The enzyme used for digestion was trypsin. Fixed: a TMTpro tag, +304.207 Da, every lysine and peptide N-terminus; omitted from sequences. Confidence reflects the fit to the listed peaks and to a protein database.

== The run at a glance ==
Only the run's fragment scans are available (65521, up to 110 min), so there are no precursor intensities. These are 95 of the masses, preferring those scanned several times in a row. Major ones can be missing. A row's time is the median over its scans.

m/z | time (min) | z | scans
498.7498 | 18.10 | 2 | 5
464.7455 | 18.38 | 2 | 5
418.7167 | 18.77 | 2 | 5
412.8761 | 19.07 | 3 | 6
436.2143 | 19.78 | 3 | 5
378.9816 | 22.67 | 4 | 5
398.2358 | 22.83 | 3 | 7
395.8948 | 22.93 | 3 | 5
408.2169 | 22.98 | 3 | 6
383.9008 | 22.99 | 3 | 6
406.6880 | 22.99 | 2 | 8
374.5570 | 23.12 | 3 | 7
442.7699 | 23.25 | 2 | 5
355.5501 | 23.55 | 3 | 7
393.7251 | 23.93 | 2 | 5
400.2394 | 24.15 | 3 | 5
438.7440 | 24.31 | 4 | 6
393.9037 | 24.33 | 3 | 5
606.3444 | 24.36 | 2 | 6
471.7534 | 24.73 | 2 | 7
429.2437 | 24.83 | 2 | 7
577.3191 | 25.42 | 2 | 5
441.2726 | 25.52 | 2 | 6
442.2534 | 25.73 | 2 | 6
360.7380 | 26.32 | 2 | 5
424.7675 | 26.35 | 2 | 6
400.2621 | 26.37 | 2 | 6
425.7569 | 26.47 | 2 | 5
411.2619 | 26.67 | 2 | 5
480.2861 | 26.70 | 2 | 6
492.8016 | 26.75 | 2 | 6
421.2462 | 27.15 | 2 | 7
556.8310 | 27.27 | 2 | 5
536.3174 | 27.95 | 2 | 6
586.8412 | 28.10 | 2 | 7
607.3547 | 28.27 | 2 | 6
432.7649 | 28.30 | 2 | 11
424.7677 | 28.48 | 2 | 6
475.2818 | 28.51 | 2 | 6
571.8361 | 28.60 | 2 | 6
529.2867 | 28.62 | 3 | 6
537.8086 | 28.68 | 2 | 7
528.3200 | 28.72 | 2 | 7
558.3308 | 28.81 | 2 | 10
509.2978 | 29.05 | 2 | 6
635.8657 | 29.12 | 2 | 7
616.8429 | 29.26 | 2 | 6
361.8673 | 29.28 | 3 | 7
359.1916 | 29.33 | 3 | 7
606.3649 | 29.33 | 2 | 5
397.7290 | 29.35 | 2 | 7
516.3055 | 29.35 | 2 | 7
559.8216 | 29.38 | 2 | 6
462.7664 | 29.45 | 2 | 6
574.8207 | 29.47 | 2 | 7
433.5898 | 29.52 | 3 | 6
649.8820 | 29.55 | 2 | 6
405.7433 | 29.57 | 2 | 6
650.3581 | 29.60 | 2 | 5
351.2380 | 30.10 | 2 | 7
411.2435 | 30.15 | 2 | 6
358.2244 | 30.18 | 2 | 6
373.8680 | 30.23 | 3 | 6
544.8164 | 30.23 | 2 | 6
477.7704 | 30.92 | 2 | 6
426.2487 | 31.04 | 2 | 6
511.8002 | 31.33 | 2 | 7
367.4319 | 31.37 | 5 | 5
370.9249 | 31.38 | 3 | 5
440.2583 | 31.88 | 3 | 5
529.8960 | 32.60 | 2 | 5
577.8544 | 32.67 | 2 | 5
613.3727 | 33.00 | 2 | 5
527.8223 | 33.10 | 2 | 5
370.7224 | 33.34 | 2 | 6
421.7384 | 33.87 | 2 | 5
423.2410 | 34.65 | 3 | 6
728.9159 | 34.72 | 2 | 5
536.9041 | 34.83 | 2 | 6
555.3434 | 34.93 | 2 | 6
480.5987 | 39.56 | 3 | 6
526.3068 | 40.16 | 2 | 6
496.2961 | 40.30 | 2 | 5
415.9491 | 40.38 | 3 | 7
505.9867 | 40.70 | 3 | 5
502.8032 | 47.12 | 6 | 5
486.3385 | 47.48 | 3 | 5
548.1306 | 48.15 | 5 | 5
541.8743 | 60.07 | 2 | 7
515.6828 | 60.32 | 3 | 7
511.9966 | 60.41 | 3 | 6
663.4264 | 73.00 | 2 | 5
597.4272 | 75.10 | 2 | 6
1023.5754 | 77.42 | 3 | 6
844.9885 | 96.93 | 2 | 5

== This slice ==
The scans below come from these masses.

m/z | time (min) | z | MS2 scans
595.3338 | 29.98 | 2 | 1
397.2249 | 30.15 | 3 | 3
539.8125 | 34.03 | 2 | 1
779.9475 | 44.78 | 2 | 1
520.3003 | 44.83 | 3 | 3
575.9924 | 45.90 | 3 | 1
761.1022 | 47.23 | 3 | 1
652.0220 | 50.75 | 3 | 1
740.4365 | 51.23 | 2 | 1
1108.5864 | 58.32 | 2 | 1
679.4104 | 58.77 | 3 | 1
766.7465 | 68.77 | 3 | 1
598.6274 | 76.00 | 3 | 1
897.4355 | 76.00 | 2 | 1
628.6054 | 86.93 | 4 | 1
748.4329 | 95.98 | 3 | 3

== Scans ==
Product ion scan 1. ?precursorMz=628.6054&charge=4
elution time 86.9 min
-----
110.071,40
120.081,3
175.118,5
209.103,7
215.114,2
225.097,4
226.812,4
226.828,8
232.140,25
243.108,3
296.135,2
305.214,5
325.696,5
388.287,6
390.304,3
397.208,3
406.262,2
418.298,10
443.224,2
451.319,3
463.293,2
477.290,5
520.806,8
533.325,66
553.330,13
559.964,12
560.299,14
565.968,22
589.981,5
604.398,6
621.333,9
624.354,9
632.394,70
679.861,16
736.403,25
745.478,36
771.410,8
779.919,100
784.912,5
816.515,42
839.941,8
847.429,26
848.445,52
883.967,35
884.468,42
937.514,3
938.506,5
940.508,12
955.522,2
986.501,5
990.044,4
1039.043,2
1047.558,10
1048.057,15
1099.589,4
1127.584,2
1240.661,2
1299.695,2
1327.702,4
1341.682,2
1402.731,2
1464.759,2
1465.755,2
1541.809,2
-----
Peak labels:
- y1, 175.118
- y2, 232.140
- y5, 621.333
- y7, 847.429
- y11++, 679.861
- y12++, 736.403
- y13++, 779.919
- y14++, 848.445
- y14+++, 565.968
- y15++, 883.967
- y16++, 940.508
- y17++, 990.044
- y18++, 1047.558
- b1, 418.298
- b2, 533.325
- b3, 632.394
- b4, 745.478
- b5, 816.515
- b6++, 477.290
- b7++, 520.806
- y2-NH3, 215.114
- y8-NH3, 986.501
- y9-NH3, 1099.589
- y11-NH3, 1341.682
- y13-NH3, 1541.809
- y13-NH3++, 771.410
- y14-NH3++, 839.941
- y18-NH3++, 1039.043
- a1, 390.304
- a3, 604.398
- p-NH3++++, 624.354
- AH internal, 209.103
- HS internal, 225.097
- NQ internal, 243.108
- AHS internal, 296.135
- SLNQ internal, 443.224
- Imm-H, 110.071
- Imm-F, 120.081
- tag ion, 305.214
- y15++ iso1, 884.468
- y18++ iso1, 1048.057
Hits:
- IDVLAHSLNQLRPELFEGR - 0.99

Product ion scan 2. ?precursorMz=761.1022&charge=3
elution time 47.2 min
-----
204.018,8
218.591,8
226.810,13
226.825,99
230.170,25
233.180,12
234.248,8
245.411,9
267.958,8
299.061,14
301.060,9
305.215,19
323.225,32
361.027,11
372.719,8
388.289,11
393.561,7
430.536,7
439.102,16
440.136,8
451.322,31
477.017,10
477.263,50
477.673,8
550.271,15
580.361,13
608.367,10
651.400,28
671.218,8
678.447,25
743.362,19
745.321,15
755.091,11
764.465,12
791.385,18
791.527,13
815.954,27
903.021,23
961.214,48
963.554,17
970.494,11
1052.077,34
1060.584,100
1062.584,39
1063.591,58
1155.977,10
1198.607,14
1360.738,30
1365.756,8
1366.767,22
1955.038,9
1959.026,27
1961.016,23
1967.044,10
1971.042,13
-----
Peak labels:
- y1, 451.322
- y2, 580.361
- y3, 651.400
- y10++, 903.021
- b2, 477.263
- b4, 743.362
- b6, 970.494
- b7++, 550.271
- b8, 1198.607
- b9++, 815.954
- p-H2O+++, 755.091
- tag ion, 305.215
Hits:
- GDHELNEVKAEK - 0.99

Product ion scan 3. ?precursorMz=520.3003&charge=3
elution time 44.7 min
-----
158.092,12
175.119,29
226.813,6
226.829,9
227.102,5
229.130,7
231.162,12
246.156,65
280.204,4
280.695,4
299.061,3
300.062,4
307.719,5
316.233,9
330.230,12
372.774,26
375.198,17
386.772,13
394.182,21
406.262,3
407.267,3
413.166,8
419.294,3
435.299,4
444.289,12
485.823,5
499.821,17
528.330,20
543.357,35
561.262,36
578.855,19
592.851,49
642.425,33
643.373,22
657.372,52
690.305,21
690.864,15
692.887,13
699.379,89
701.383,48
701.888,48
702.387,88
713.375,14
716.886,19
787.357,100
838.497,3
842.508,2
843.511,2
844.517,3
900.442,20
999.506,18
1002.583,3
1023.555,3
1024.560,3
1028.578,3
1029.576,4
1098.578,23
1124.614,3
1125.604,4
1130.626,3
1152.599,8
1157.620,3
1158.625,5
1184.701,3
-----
Peak labels:
- y1, 175.119
- y2, 246.156
- y3, 375.198
- y5, 561.262
- y6, 690.305
- y7, 787.357
- y7++, 394.182
- y8, 900.442
- y9, 999.506
- y10, 1098.578
- b1++, 231.162
- b2++, 280.695
- b3++, 330.230
- b4++, 386.772
- b5++, 435.299
- b6++, 499.821
- b7++, 528.330
- b8, 1184.701
- b8++, 592.851
- b9++, 657.372
- b10++, 692.887
- y1-NH3, 158.092
- y2-NH3, 229.130
- b2-NH3, 543.357
- b3-NH3, 642.425
- PE internal, 227.102
- PEGE internal, 413.166
Hits:
- RVVLPEGEEAR - 0.99

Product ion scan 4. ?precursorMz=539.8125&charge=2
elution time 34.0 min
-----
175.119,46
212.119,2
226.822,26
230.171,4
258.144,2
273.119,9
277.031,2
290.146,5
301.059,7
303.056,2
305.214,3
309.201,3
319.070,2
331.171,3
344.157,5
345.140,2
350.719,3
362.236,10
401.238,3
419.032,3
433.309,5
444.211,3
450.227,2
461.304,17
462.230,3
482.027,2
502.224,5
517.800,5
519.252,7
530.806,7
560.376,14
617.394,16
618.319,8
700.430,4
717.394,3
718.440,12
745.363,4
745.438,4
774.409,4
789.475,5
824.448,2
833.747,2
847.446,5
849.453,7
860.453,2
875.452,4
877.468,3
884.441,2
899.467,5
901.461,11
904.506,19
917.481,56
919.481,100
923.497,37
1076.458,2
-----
Peak labels:
- y1, 175.119
- y2, 290.146
- y4, 462.230
- y5, 519.252
- y6, 618.319
- y7, 717.394
- b1, 362.236
- b2, 461.304
- b3, 560.376
- b4, 617.394
- b5, 718.440
- b6, 789.475
- b7, 904.506
- y2-NH3, 273.119
- y3-NH3, 344.157
- y5-NH3, 502.224
- b5-H2O, 700.430
- a2, 433.309
- p-H2O++, 530.806
- VGT internal, 258.144
- GTAD internal, 345.140
- tag ion, 305.214
Hits:
- GVVGTADR - 0.99

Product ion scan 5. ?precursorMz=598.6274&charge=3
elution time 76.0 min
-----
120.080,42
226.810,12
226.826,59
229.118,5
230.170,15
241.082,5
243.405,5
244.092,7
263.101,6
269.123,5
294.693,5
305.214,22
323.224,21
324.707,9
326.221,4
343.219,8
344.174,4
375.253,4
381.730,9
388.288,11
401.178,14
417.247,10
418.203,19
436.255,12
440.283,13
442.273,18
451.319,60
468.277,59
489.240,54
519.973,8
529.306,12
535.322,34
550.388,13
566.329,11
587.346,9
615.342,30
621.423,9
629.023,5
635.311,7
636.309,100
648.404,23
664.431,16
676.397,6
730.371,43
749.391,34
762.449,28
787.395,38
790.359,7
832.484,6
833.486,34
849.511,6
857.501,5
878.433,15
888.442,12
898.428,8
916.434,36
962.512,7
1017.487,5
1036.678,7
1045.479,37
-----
Peak labels:
- y3, 418.203
- y4, 489.240
- y5, 636.309
- y6, 749.391
- y7, 878.433
- b1, 468.277
- b2, 615.342
- b3, 730.371
- b4, 787.395
- b5, 916.434
- b6, 1045.479
- y3-NH3, 401.178
- b5-H2O, 898.428
- a1, 440.283
- a2, 587.346
- a5, 888.442
- a6, 1017.487
- NE internal, 244.092
- FN(+0.98) internal, 263.101
- Imm-F, 120.080
- tag ion, 305.214
Hits:
- YFN(+0.98)GEELFANER - 0.99

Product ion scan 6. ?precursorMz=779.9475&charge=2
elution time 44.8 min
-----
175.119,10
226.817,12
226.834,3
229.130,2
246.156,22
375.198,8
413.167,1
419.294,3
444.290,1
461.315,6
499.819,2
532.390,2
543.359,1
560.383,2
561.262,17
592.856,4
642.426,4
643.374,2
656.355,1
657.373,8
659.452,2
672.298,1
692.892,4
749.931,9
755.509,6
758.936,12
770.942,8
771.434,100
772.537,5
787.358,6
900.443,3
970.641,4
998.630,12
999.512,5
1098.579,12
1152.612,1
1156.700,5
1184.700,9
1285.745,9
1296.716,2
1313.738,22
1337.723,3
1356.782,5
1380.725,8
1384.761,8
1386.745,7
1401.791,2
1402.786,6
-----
The same neutral mass as scan 3, at another charge and at about the same time. Recurring here: that scan's y1, y2, y3, y5, y7, y8, y9 and y10.
Peak labels:
- y1, 175.119
- y2, 246.156
- y3, 375.198
- y5, 561.262
- y7, 787.358
- y8, 900.443
- y9, 999.512
- y10, 1098.579
- b1, 461.315
- b2, 560.383
- b3, 659.452
- b4, 772.537
- b6, 998.630
- b6++, 499.819
- b8, 1184.700
- b8++, 592.856
- b9, 1313.738
- b9++, 657.373
- b10++, 692.892
- y2-NH3, 229.130
- y6-H2O, 672.298
- b2-NH3, 543.359
- b3-NH3, 642.426
- b4-NH3, 755.509
- b9-NH3, 1296.716
- a2, 532.390
- a6, 970.641
- a8, 1156.700
- a9, 1285.745
- p-H2O++, 770.942
- p-NH3++, 771.434
- PEGE internal, 413.167
Hits:
- RVVLPEGEEAR - 0.99

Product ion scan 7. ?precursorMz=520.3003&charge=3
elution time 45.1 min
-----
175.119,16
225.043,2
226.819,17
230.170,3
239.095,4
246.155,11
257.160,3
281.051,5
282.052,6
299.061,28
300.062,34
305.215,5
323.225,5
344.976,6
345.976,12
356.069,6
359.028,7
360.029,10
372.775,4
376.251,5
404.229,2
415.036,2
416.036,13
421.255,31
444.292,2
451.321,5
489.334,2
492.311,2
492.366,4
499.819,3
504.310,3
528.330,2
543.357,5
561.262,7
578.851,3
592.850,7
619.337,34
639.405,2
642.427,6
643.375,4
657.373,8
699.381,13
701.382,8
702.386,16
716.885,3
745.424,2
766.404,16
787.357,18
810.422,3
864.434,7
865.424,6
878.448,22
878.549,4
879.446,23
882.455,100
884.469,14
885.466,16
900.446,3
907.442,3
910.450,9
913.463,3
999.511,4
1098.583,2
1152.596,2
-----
Same precursor as scan 3 and at about the same time. Recurring here: that scan's b9++, y1, y2, y5, y7, y8, y9 and y10.
Peak labels:
- y1, 175.119
- y2, 246.155
- y5, 561.262
- y7, 787.357
- y8, 900.446
- y9, 999.511
- y10, 1098.583
- b6++, 499.819
- b7++, 528.330
- b8++, 592.850
- b9++, 657.373
- b2-NH3, 543.357
- b3-NH3, 642.427
- tag ion, 305.215
Hits:
- RVVLPEGEEAR - 0.90

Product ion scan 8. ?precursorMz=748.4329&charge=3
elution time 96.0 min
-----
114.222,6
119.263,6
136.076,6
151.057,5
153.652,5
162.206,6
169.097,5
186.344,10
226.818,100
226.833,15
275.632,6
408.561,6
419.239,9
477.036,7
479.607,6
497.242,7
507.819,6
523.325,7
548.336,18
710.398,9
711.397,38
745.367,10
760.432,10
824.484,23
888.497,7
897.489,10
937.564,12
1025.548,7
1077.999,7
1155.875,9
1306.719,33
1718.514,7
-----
Peak labels:
- y3, 419.239
- y6, 760.432
- y7, 897.489
- y8, 1025.548
- y11, 1306.719
- b3, 548.336
- b4, 711.397
- b5, 824.484
- b6, 937.564
- PA internal, 169.097
- Imm-Y, 136.076
Hits:
- TAAYLLPALQHLLDFPR - 0.99

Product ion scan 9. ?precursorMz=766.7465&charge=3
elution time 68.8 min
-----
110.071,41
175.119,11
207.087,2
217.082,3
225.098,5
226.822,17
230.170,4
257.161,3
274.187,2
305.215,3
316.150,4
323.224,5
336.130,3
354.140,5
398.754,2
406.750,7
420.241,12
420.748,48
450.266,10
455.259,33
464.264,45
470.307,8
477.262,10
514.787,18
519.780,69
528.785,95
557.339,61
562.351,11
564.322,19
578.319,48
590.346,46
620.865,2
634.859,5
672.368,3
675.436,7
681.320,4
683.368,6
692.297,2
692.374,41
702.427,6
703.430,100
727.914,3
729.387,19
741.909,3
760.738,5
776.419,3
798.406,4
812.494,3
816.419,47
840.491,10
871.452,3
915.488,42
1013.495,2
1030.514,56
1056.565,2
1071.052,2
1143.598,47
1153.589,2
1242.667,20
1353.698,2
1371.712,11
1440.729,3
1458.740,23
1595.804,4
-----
Peak labels:
- y1, 175.119
- y2, 274.187
- y4, 470.307
- y5, 557.339
- y6, 672.368
- y7, 729.387
- y8, 816.419
- y9, 915.488
- y10, 1030.514
- y11, 1143.598
- y12, 1242.667
- y13, 1371.712
- y14, 1458.740
- y15, 1595.804
- y15++, 798.406
- b1, 420.241
- b2, 477.262
- b3, 590.346
- b4, 703.430
- b5, 840.491
- b5++, 420.748
- b6++, 464.264
- b7, 1056.565
- b7++, 528.785
- b8++, 578.319
- b9++, 634.859
- b10++, 692.374
- b11++, 741.909
- b14++, 871.452
- y2-NH3, 257.161
- y10-NH3, 1013.495
- y13-H2O, 1353.698
- y14-H2O, 1440.729
- b6-H2O++, 455.259
- b7-H2O++, 519.780
- b10-H2O++, 683.368
- b12-H2O++, 776.419
- a3, 562.351
- a4, 675.436
- a5, 812.494
- p-H2O+++, 760.738
- HS-H2O internal, 207.087
- SE internal, 217.082
- HS internal, 225.098
- SEV internal, 316.150
- HSE-H2O internal, 336.130
- HSE internal, 354.140
- Imm-H, 110.071
- tag ion, 305.215
Hits:
- DGILHSEVIDVSGDSPVVR - 0.99

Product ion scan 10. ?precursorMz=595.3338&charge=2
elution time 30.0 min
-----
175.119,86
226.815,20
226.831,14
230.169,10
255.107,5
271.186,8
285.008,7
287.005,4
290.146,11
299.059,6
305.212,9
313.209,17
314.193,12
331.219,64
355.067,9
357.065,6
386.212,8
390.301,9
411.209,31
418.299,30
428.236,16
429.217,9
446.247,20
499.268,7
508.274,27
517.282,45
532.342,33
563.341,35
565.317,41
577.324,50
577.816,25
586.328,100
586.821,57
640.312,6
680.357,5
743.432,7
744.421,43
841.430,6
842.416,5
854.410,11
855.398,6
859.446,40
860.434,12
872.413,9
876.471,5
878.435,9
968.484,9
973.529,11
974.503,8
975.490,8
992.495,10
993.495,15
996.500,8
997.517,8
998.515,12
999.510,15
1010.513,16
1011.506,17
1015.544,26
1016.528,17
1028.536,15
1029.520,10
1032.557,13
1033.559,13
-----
Peak labels:
- y1, 175.119
- y2, 331.219
- y3, 446.247
- b1, 418.299
- b2, 532.342
- b4, 744.421
- b5, 859.446
- b6, 1015.544
- b6++, 508.274
- y2-H2O, 313.209
- y2-NH3, 314.193
- y3-H2O, 428.236
- y3-NH3, 429.217
- y5-H2O, 640.312
- b5-H2O, 841.430
- b5-NH3, 842.416
- b6-NH3, 998.515
- b6-H2O++, 499.268
- a1, 390.301
- p-H2O++, 586.328
- p-NH3++, 586.821
- tag ion, 305.212
- b6-NH3 iso1, 999.510
Hits:
- LNPDDRR - 0.95

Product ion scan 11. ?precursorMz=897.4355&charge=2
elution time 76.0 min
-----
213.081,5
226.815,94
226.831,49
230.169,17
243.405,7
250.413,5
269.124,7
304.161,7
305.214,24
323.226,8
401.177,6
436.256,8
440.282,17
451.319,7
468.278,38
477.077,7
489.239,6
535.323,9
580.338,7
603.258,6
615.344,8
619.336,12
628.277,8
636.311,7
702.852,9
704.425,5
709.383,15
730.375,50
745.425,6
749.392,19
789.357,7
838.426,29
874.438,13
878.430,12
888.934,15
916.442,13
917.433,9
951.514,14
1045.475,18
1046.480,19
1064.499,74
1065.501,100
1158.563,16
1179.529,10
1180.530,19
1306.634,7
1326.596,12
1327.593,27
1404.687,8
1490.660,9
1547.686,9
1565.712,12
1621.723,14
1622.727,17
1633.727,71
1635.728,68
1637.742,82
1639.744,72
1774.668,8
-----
Same neutral mass as scan 5, at another charge and at about the same time. Shared peaks include scan 5's b2, b3, b5, b6, y4, y5, y6 and y7.
Peak labels:
- y2, 304.161
- y4, 489.239
- y5, 636.311
- y6, 749.392
- y7, 878.430
- y9, 1064.499
- y10, 1179.529
- y11, 1326.596
- b1, 468.278
- b2, 615.344
- b3, 730.375
- b5, 916.442
- b6, 1045.475
- b7, 1158.563
- y3-NH3, 401.177
- y9-H2O, 1046.480
- a1, 440.282
- p-NH3++, 888.934
- tag ion, 305.214
Hits:
- YFN(+0.98)GEELFANER - 0.99

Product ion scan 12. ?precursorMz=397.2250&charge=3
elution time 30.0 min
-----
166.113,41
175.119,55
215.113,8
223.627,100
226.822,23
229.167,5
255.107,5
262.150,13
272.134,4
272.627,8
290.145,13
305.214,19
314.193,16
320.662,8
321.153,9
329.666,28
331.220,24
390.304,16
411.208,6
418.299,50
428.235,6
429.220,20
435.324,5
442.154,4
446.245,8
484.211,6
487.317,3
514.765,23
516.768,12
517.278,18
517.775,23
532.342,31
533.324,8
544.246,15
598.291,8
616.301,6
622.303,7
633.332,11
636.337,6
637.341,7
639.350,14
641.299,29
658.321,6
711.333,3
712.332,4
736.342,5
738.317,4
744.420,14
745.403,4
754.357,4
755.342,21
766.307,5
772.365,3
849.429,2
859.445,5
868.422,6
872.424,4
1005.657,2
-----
Same neutral mass as scan 10, at another charge and at about the same time. Shared peaks include scan 10's b1, b2, b4, b5, y1, y2 and y3.
Peak labels:
- y1, 175.119
- y2, 331.220
- y2++, 166.113
- y3, 446.245
- y3++, 223.627
- y5, 658.321
- y5++, 329.666
- y6, 772.365
- b1, 418.299
- b2, 532.342
- b4, 744.420
- b5, 859.445
- y2-NH3, 314.193
- y3-H2O, 428.235
- y3-NH3, 429.220
- y3-NH3++, 215.113
- y4-NH3, 544.246
- y4-H2O++, 272.134
- y4-NH3++, 272.627
- y5-NH3, 641.299
- y5-H2O++, 320.662
- y5-NH3++, 321.153
- y6-H2O, 754.357
- y6-NH3, 755.342
- a1, 390.304
- NPDD internal, 442.154
- PDDR internal, 484.211
- tag ion, 305.214
Hits:
- LNPDDRR - 0.99

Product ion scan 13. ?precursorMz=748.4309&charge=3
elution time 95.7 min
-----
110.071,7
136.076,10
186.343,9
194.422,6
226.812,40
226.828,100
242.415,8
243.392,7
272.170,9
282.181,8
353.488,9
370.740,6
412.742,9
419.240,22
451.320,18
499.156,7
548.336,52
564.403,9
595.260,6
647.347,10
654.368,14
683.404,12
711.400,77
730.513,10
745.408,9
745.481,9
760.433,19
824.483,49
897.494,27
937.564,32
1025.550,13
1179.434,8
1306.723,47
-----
Same precursor as scan 8 and at about the same time. Recurring here: scan 8's b4, b5, b6, y3, y6, y7, y8 and y11.
Peak labels:
- y2, 272.170
- y3, 419.240
- y5, 647.347
- y6, 760.433
- y7, 897.494
- y8, 1025.550
- y11, 1306.723
- b3, 548.336
- b4, 711.400
- b5, 824.483
- b6, 937.564
- a4, 683.404
- LPA internal, 282.181
- Imm-H, 110.071
- Imm-Y, 136.076
Hits:
- TAAYLLPALQHLLDFPR - 0.99

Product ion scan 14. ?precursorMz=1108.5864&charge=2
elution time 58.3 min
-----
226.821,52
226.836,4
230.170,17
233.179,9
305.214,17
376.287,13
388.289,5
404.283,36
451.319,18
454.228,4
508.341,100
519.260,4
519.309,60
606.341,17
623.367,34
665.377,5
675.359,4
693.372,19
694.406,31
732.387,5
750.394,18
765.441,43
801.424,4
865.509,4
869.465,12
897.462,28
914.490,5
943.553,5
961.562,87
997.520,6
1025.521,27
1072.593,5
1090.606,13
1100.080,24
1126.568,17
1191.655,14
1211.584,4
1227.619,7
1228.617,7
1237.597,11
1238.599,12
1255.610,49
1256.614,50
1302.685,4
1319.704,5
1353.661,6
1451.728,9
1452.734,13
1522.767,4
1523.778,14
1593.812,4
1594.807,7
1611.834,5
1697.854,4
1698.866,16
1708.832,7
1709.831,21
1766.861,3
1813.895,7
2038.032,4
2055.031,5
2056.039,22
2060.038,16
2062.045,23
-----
Peak labels:
- y1, 451.319
- y2, 508.341
- y3, 623.367
- y4, 694.406
- y5, 765.441
- y7, 961.562
- y8, 1090.606
- y9, 1191.655
- y10, 1319.704
- y14, 1697.854
- b1, 404.283
- b2, 519.309
- b3, 606.341
- b4, 693.372
- b5, 750.394
- b6, 897.462
- b7, 1025.521
- b8, 1126.568
- b9, 1255.610
- b11, 1451.728
- b12, 1522.767
- b13, 1593.812
- b14, 1708.832
- y7-H2O, 943.553
- y8-H2O, 1072.593
- y10-NH3, 1302.685
- b4-H2O, 675.359
- b5-H2O, 732.387
- b9-H2O, 1237.597
- a1, 376.287
- a4, 665.377
- a6, 869.465
- a7, 997.520
- a9, 1227.619
- p-NH3++, 1100.080
- PVAAD internal, 454.228
- tag ion, 305.214
- a9 iso1, 1228.617
- b9-H2O iso1, 1238.599
- b9 iso1, 1256.614
- b11 iso1, 1452.734
- b13 iso1, 1594.807
Hits:
- VDSSGFQTEPVAADGK - 0.99

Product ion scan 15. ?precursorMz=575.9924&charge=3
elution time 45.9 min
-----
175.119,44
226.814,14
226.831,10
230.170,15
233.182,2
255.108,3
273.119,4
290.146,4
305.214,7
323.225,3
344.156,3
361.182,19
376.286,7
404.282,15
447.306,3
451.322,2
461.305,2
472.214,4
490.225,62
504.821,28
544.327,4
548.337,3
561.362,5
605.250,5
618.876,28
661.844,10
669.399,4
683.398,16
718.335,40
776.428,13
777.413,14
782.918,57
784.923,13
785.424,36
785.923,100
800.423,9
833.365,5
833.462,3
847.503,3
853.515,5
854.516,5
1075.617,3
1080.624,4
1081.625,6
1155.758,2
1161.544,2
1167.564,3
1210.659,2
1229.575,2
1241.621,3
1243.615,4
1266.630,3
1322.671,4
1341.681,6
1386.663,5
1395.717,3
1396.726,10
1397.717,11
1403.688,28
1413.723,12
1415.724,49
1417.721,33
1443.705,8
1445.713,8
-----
Peak labels:
- y1, 175.119
- y2, 290.146
- y3, 361.182
- y4, 490.225
- y5, 605.250
- y6, 718.335
- y7, 833.365
- y9++, 661.844
- b1, 404.282
- b2, 461.305
- b3++, 447.306
- b4++, 504.821
- b5++, 561.362
- b6++, 618.876
- b7++, 683.398
- b9++, 776.428
- y2-NH3, 273.119
- y3-NH3, 344.156
- y4-H2O, 472.214
- a1, 376.286
- tag ion, 305.214
Hits:
- VGKDLDEADR - 0.99

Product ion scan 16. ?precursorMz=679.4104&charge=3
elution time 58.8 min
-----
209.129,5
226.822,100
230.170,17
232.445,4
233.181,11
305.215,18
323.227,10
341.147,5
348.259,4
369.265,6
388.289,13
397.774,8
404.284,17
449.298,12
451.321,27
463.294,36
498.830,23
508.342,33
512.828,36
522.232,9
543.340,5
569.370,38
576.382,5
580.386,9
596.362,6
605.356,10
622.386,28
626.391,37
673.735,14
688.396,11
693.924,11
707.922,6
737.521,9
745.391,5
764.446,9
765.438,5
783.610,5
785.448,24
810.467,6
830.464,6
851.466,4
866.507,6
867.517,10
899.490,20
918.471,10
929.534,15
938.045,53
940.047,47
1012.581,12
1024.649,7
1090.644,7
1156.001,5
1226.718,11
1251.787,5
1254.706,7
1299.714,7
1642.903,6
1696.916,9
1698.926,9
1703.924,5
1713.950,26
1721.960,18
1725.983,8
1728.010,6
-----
Peak labels:
- y1, 451.321
- y2, 508.342
- y3, 622.386
- y4, 785.448
- y5, 899.490
- y6, 1012.581
- y9, 1299.714
- b1, 737.521
- b1++, 369.265
- b2++, 397.774
- b3++, 463.294
- b4, 1024.649
- b4++, 512.828
- b5++, 569.370
- b6, 1251.787
- b6++, 626.391
- b7++, 707.922
- y3-NH3, 605.356
- p-NH3+++, 673.735
- tag ion, 305.215
Hits:
- KGMVLNYNGK - 0.99

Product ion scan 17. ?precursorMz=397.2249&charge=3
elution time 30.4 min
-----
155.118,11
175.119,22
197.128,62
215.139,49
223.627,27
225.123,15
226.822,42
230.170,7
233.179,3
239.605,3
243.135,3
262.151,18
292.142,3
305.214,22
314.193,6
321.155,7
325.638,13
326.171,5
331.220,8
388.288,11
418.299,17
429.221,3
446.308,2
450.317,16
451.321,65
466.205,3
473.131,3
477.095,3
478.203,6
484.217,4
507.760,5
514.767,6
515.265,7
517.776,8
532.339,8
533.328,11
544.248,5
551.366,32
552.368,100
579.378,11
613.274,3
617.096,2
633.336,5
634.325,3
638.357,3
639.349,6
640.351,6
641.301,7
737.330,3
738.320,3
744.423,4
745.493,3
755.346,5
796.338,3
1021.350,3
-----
The same neutral mass as scan 10, at another charge and at about the same time. The peaks in common include scan 10's b1, b2, b4, y1 and y2.
Peak labels:
- y1, 175.119
- y2, 331.220
- y3++, 223.627
- b1, 418.299
- b2, 532.339
- b4, 744.423
- y2-NH3, 314.193
- y3-NH3, 429.221
- y4-NH3, 544.248
- y5-NH3, 641.301
- y5-NH3++, 321.155
- y6-NH3, 755.346
- tag ion, 305.214
Hits:
- LNPDDRR - 0.95

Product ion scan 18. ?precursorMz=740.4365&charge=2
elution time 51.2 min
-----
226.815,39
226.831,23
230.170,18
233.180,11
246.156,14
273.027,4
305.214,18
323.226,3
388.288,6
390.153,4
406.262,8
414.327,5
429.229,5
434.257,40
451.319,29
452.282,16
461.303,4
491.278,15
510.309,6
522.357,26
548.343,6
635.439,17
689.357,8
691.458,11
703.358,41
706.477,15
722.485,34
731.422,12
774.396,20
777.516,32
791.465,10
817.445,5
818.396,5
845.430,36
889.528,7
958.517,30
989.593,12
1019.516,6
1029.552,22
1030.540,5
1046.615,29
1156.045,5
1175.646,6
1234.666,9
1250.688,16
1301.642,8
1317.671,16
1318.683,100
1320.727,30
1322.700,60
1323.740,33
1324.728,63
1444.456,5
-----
Peak labels:
- y1, 451.319
- y2, 522.357
- y3, 635.439
- y4, 706.477
- y5, 777.516
- y7, 989.593
- y8, 1046.615
- b1, 434.257
- b2, 491.278
- b4, 703.358
- b5, 774.396
- b6, 845.430
- b7, 958.517
- b8, 1029.552
- a1, 406.262
- tag ion, 305.214
Hits:
- EGPDAALAK - 0.99

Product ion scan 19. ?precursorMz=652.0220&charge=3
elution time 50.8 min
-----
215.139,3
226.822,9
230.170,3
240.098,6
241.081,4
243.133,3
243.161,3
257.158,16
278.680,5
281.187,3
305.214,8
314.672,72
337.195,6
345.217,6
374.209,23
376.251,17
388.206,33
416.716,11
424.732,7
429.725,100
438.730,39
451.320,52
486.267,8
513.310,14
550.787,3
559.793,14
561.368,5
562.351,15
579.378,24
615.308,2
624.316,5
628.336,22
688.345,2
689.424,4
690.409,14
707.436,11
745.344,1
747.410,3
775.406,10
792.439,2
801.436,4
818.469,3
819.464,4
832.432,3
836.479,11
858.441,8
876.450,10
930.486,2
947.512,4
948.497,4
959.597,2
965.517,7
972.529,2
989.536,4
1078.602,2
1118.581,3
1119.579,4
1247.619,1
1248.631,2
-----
Peak labels:
- y1, 451.320
- y2, 579.378
- y3, 707.436
- y4, 836.479
- y5, 965.517
- y6, 1078.602
- b1, 376.251
- b2, 513.310
- b2++, 257.158
- b3, 628.336
- b3++, 314.672
- b4, 775.406
- b4++, 388.206
- b5, 876.450
- b5++, 438.730
- b6, 989.536
- b7, 1118.581
- b7++, 559.793
- b8, 1247.619
- b8++, 624.316
- b9++, 688.345
- y2-H2O, 561.368
- y2-NH3, 562.351
- y3-H2O, 689.424
- y3-NH3, 690.409
- y4-H2O, 818.469
- y5-H2O, 947.512
- y5-NH3, 948.497
- b5-H2O, 858.441
- b5-H2O++, 429.725
- b6-H2O++, 486.267
- b7-H2O++, 550.787
- b8-H2O++, 615.308
- a4, 747.410
- TL internal, 215.139
- LE internal, 243.133
- tag ion, 305.214
- b8 iso1, 1248.631
Hits:
- AHDFTLEEQQK - 0.99

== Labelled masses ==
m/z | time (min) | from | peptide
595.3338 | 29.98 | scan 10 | LNPDDRR
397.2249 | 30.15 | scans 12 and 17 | LNPDDRR
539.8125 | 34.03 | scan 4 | GVVGTADR
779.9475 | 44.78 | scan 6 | RVVLPEGEEAR
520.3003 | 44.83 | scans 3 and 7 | RVVLPEGEEAR
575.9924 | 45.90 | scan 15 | VGKDLDEADR
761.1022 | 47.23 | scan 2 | GDHELNEVKAEK
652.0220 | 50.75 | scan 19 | AHDFTLEEQQK
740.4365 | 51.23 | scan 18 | EGPDAALAK
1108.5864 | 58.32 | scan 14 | VDSSGFQTEPVAADGK
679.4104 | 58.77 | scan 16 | KGMVLNYNGK
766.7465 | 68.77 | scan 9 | DGILHSEVIDVSGDSPVVR
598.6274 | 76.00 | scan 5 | YFN(+0.98)GEELFANER
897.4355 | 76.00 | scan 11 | YFN(+0.98)GEELFANER
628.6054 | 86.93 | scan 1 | IDVLAHSLNQLRPELFEGR
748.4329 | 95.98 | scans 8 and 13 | TAAYLLPALQHLLDFPR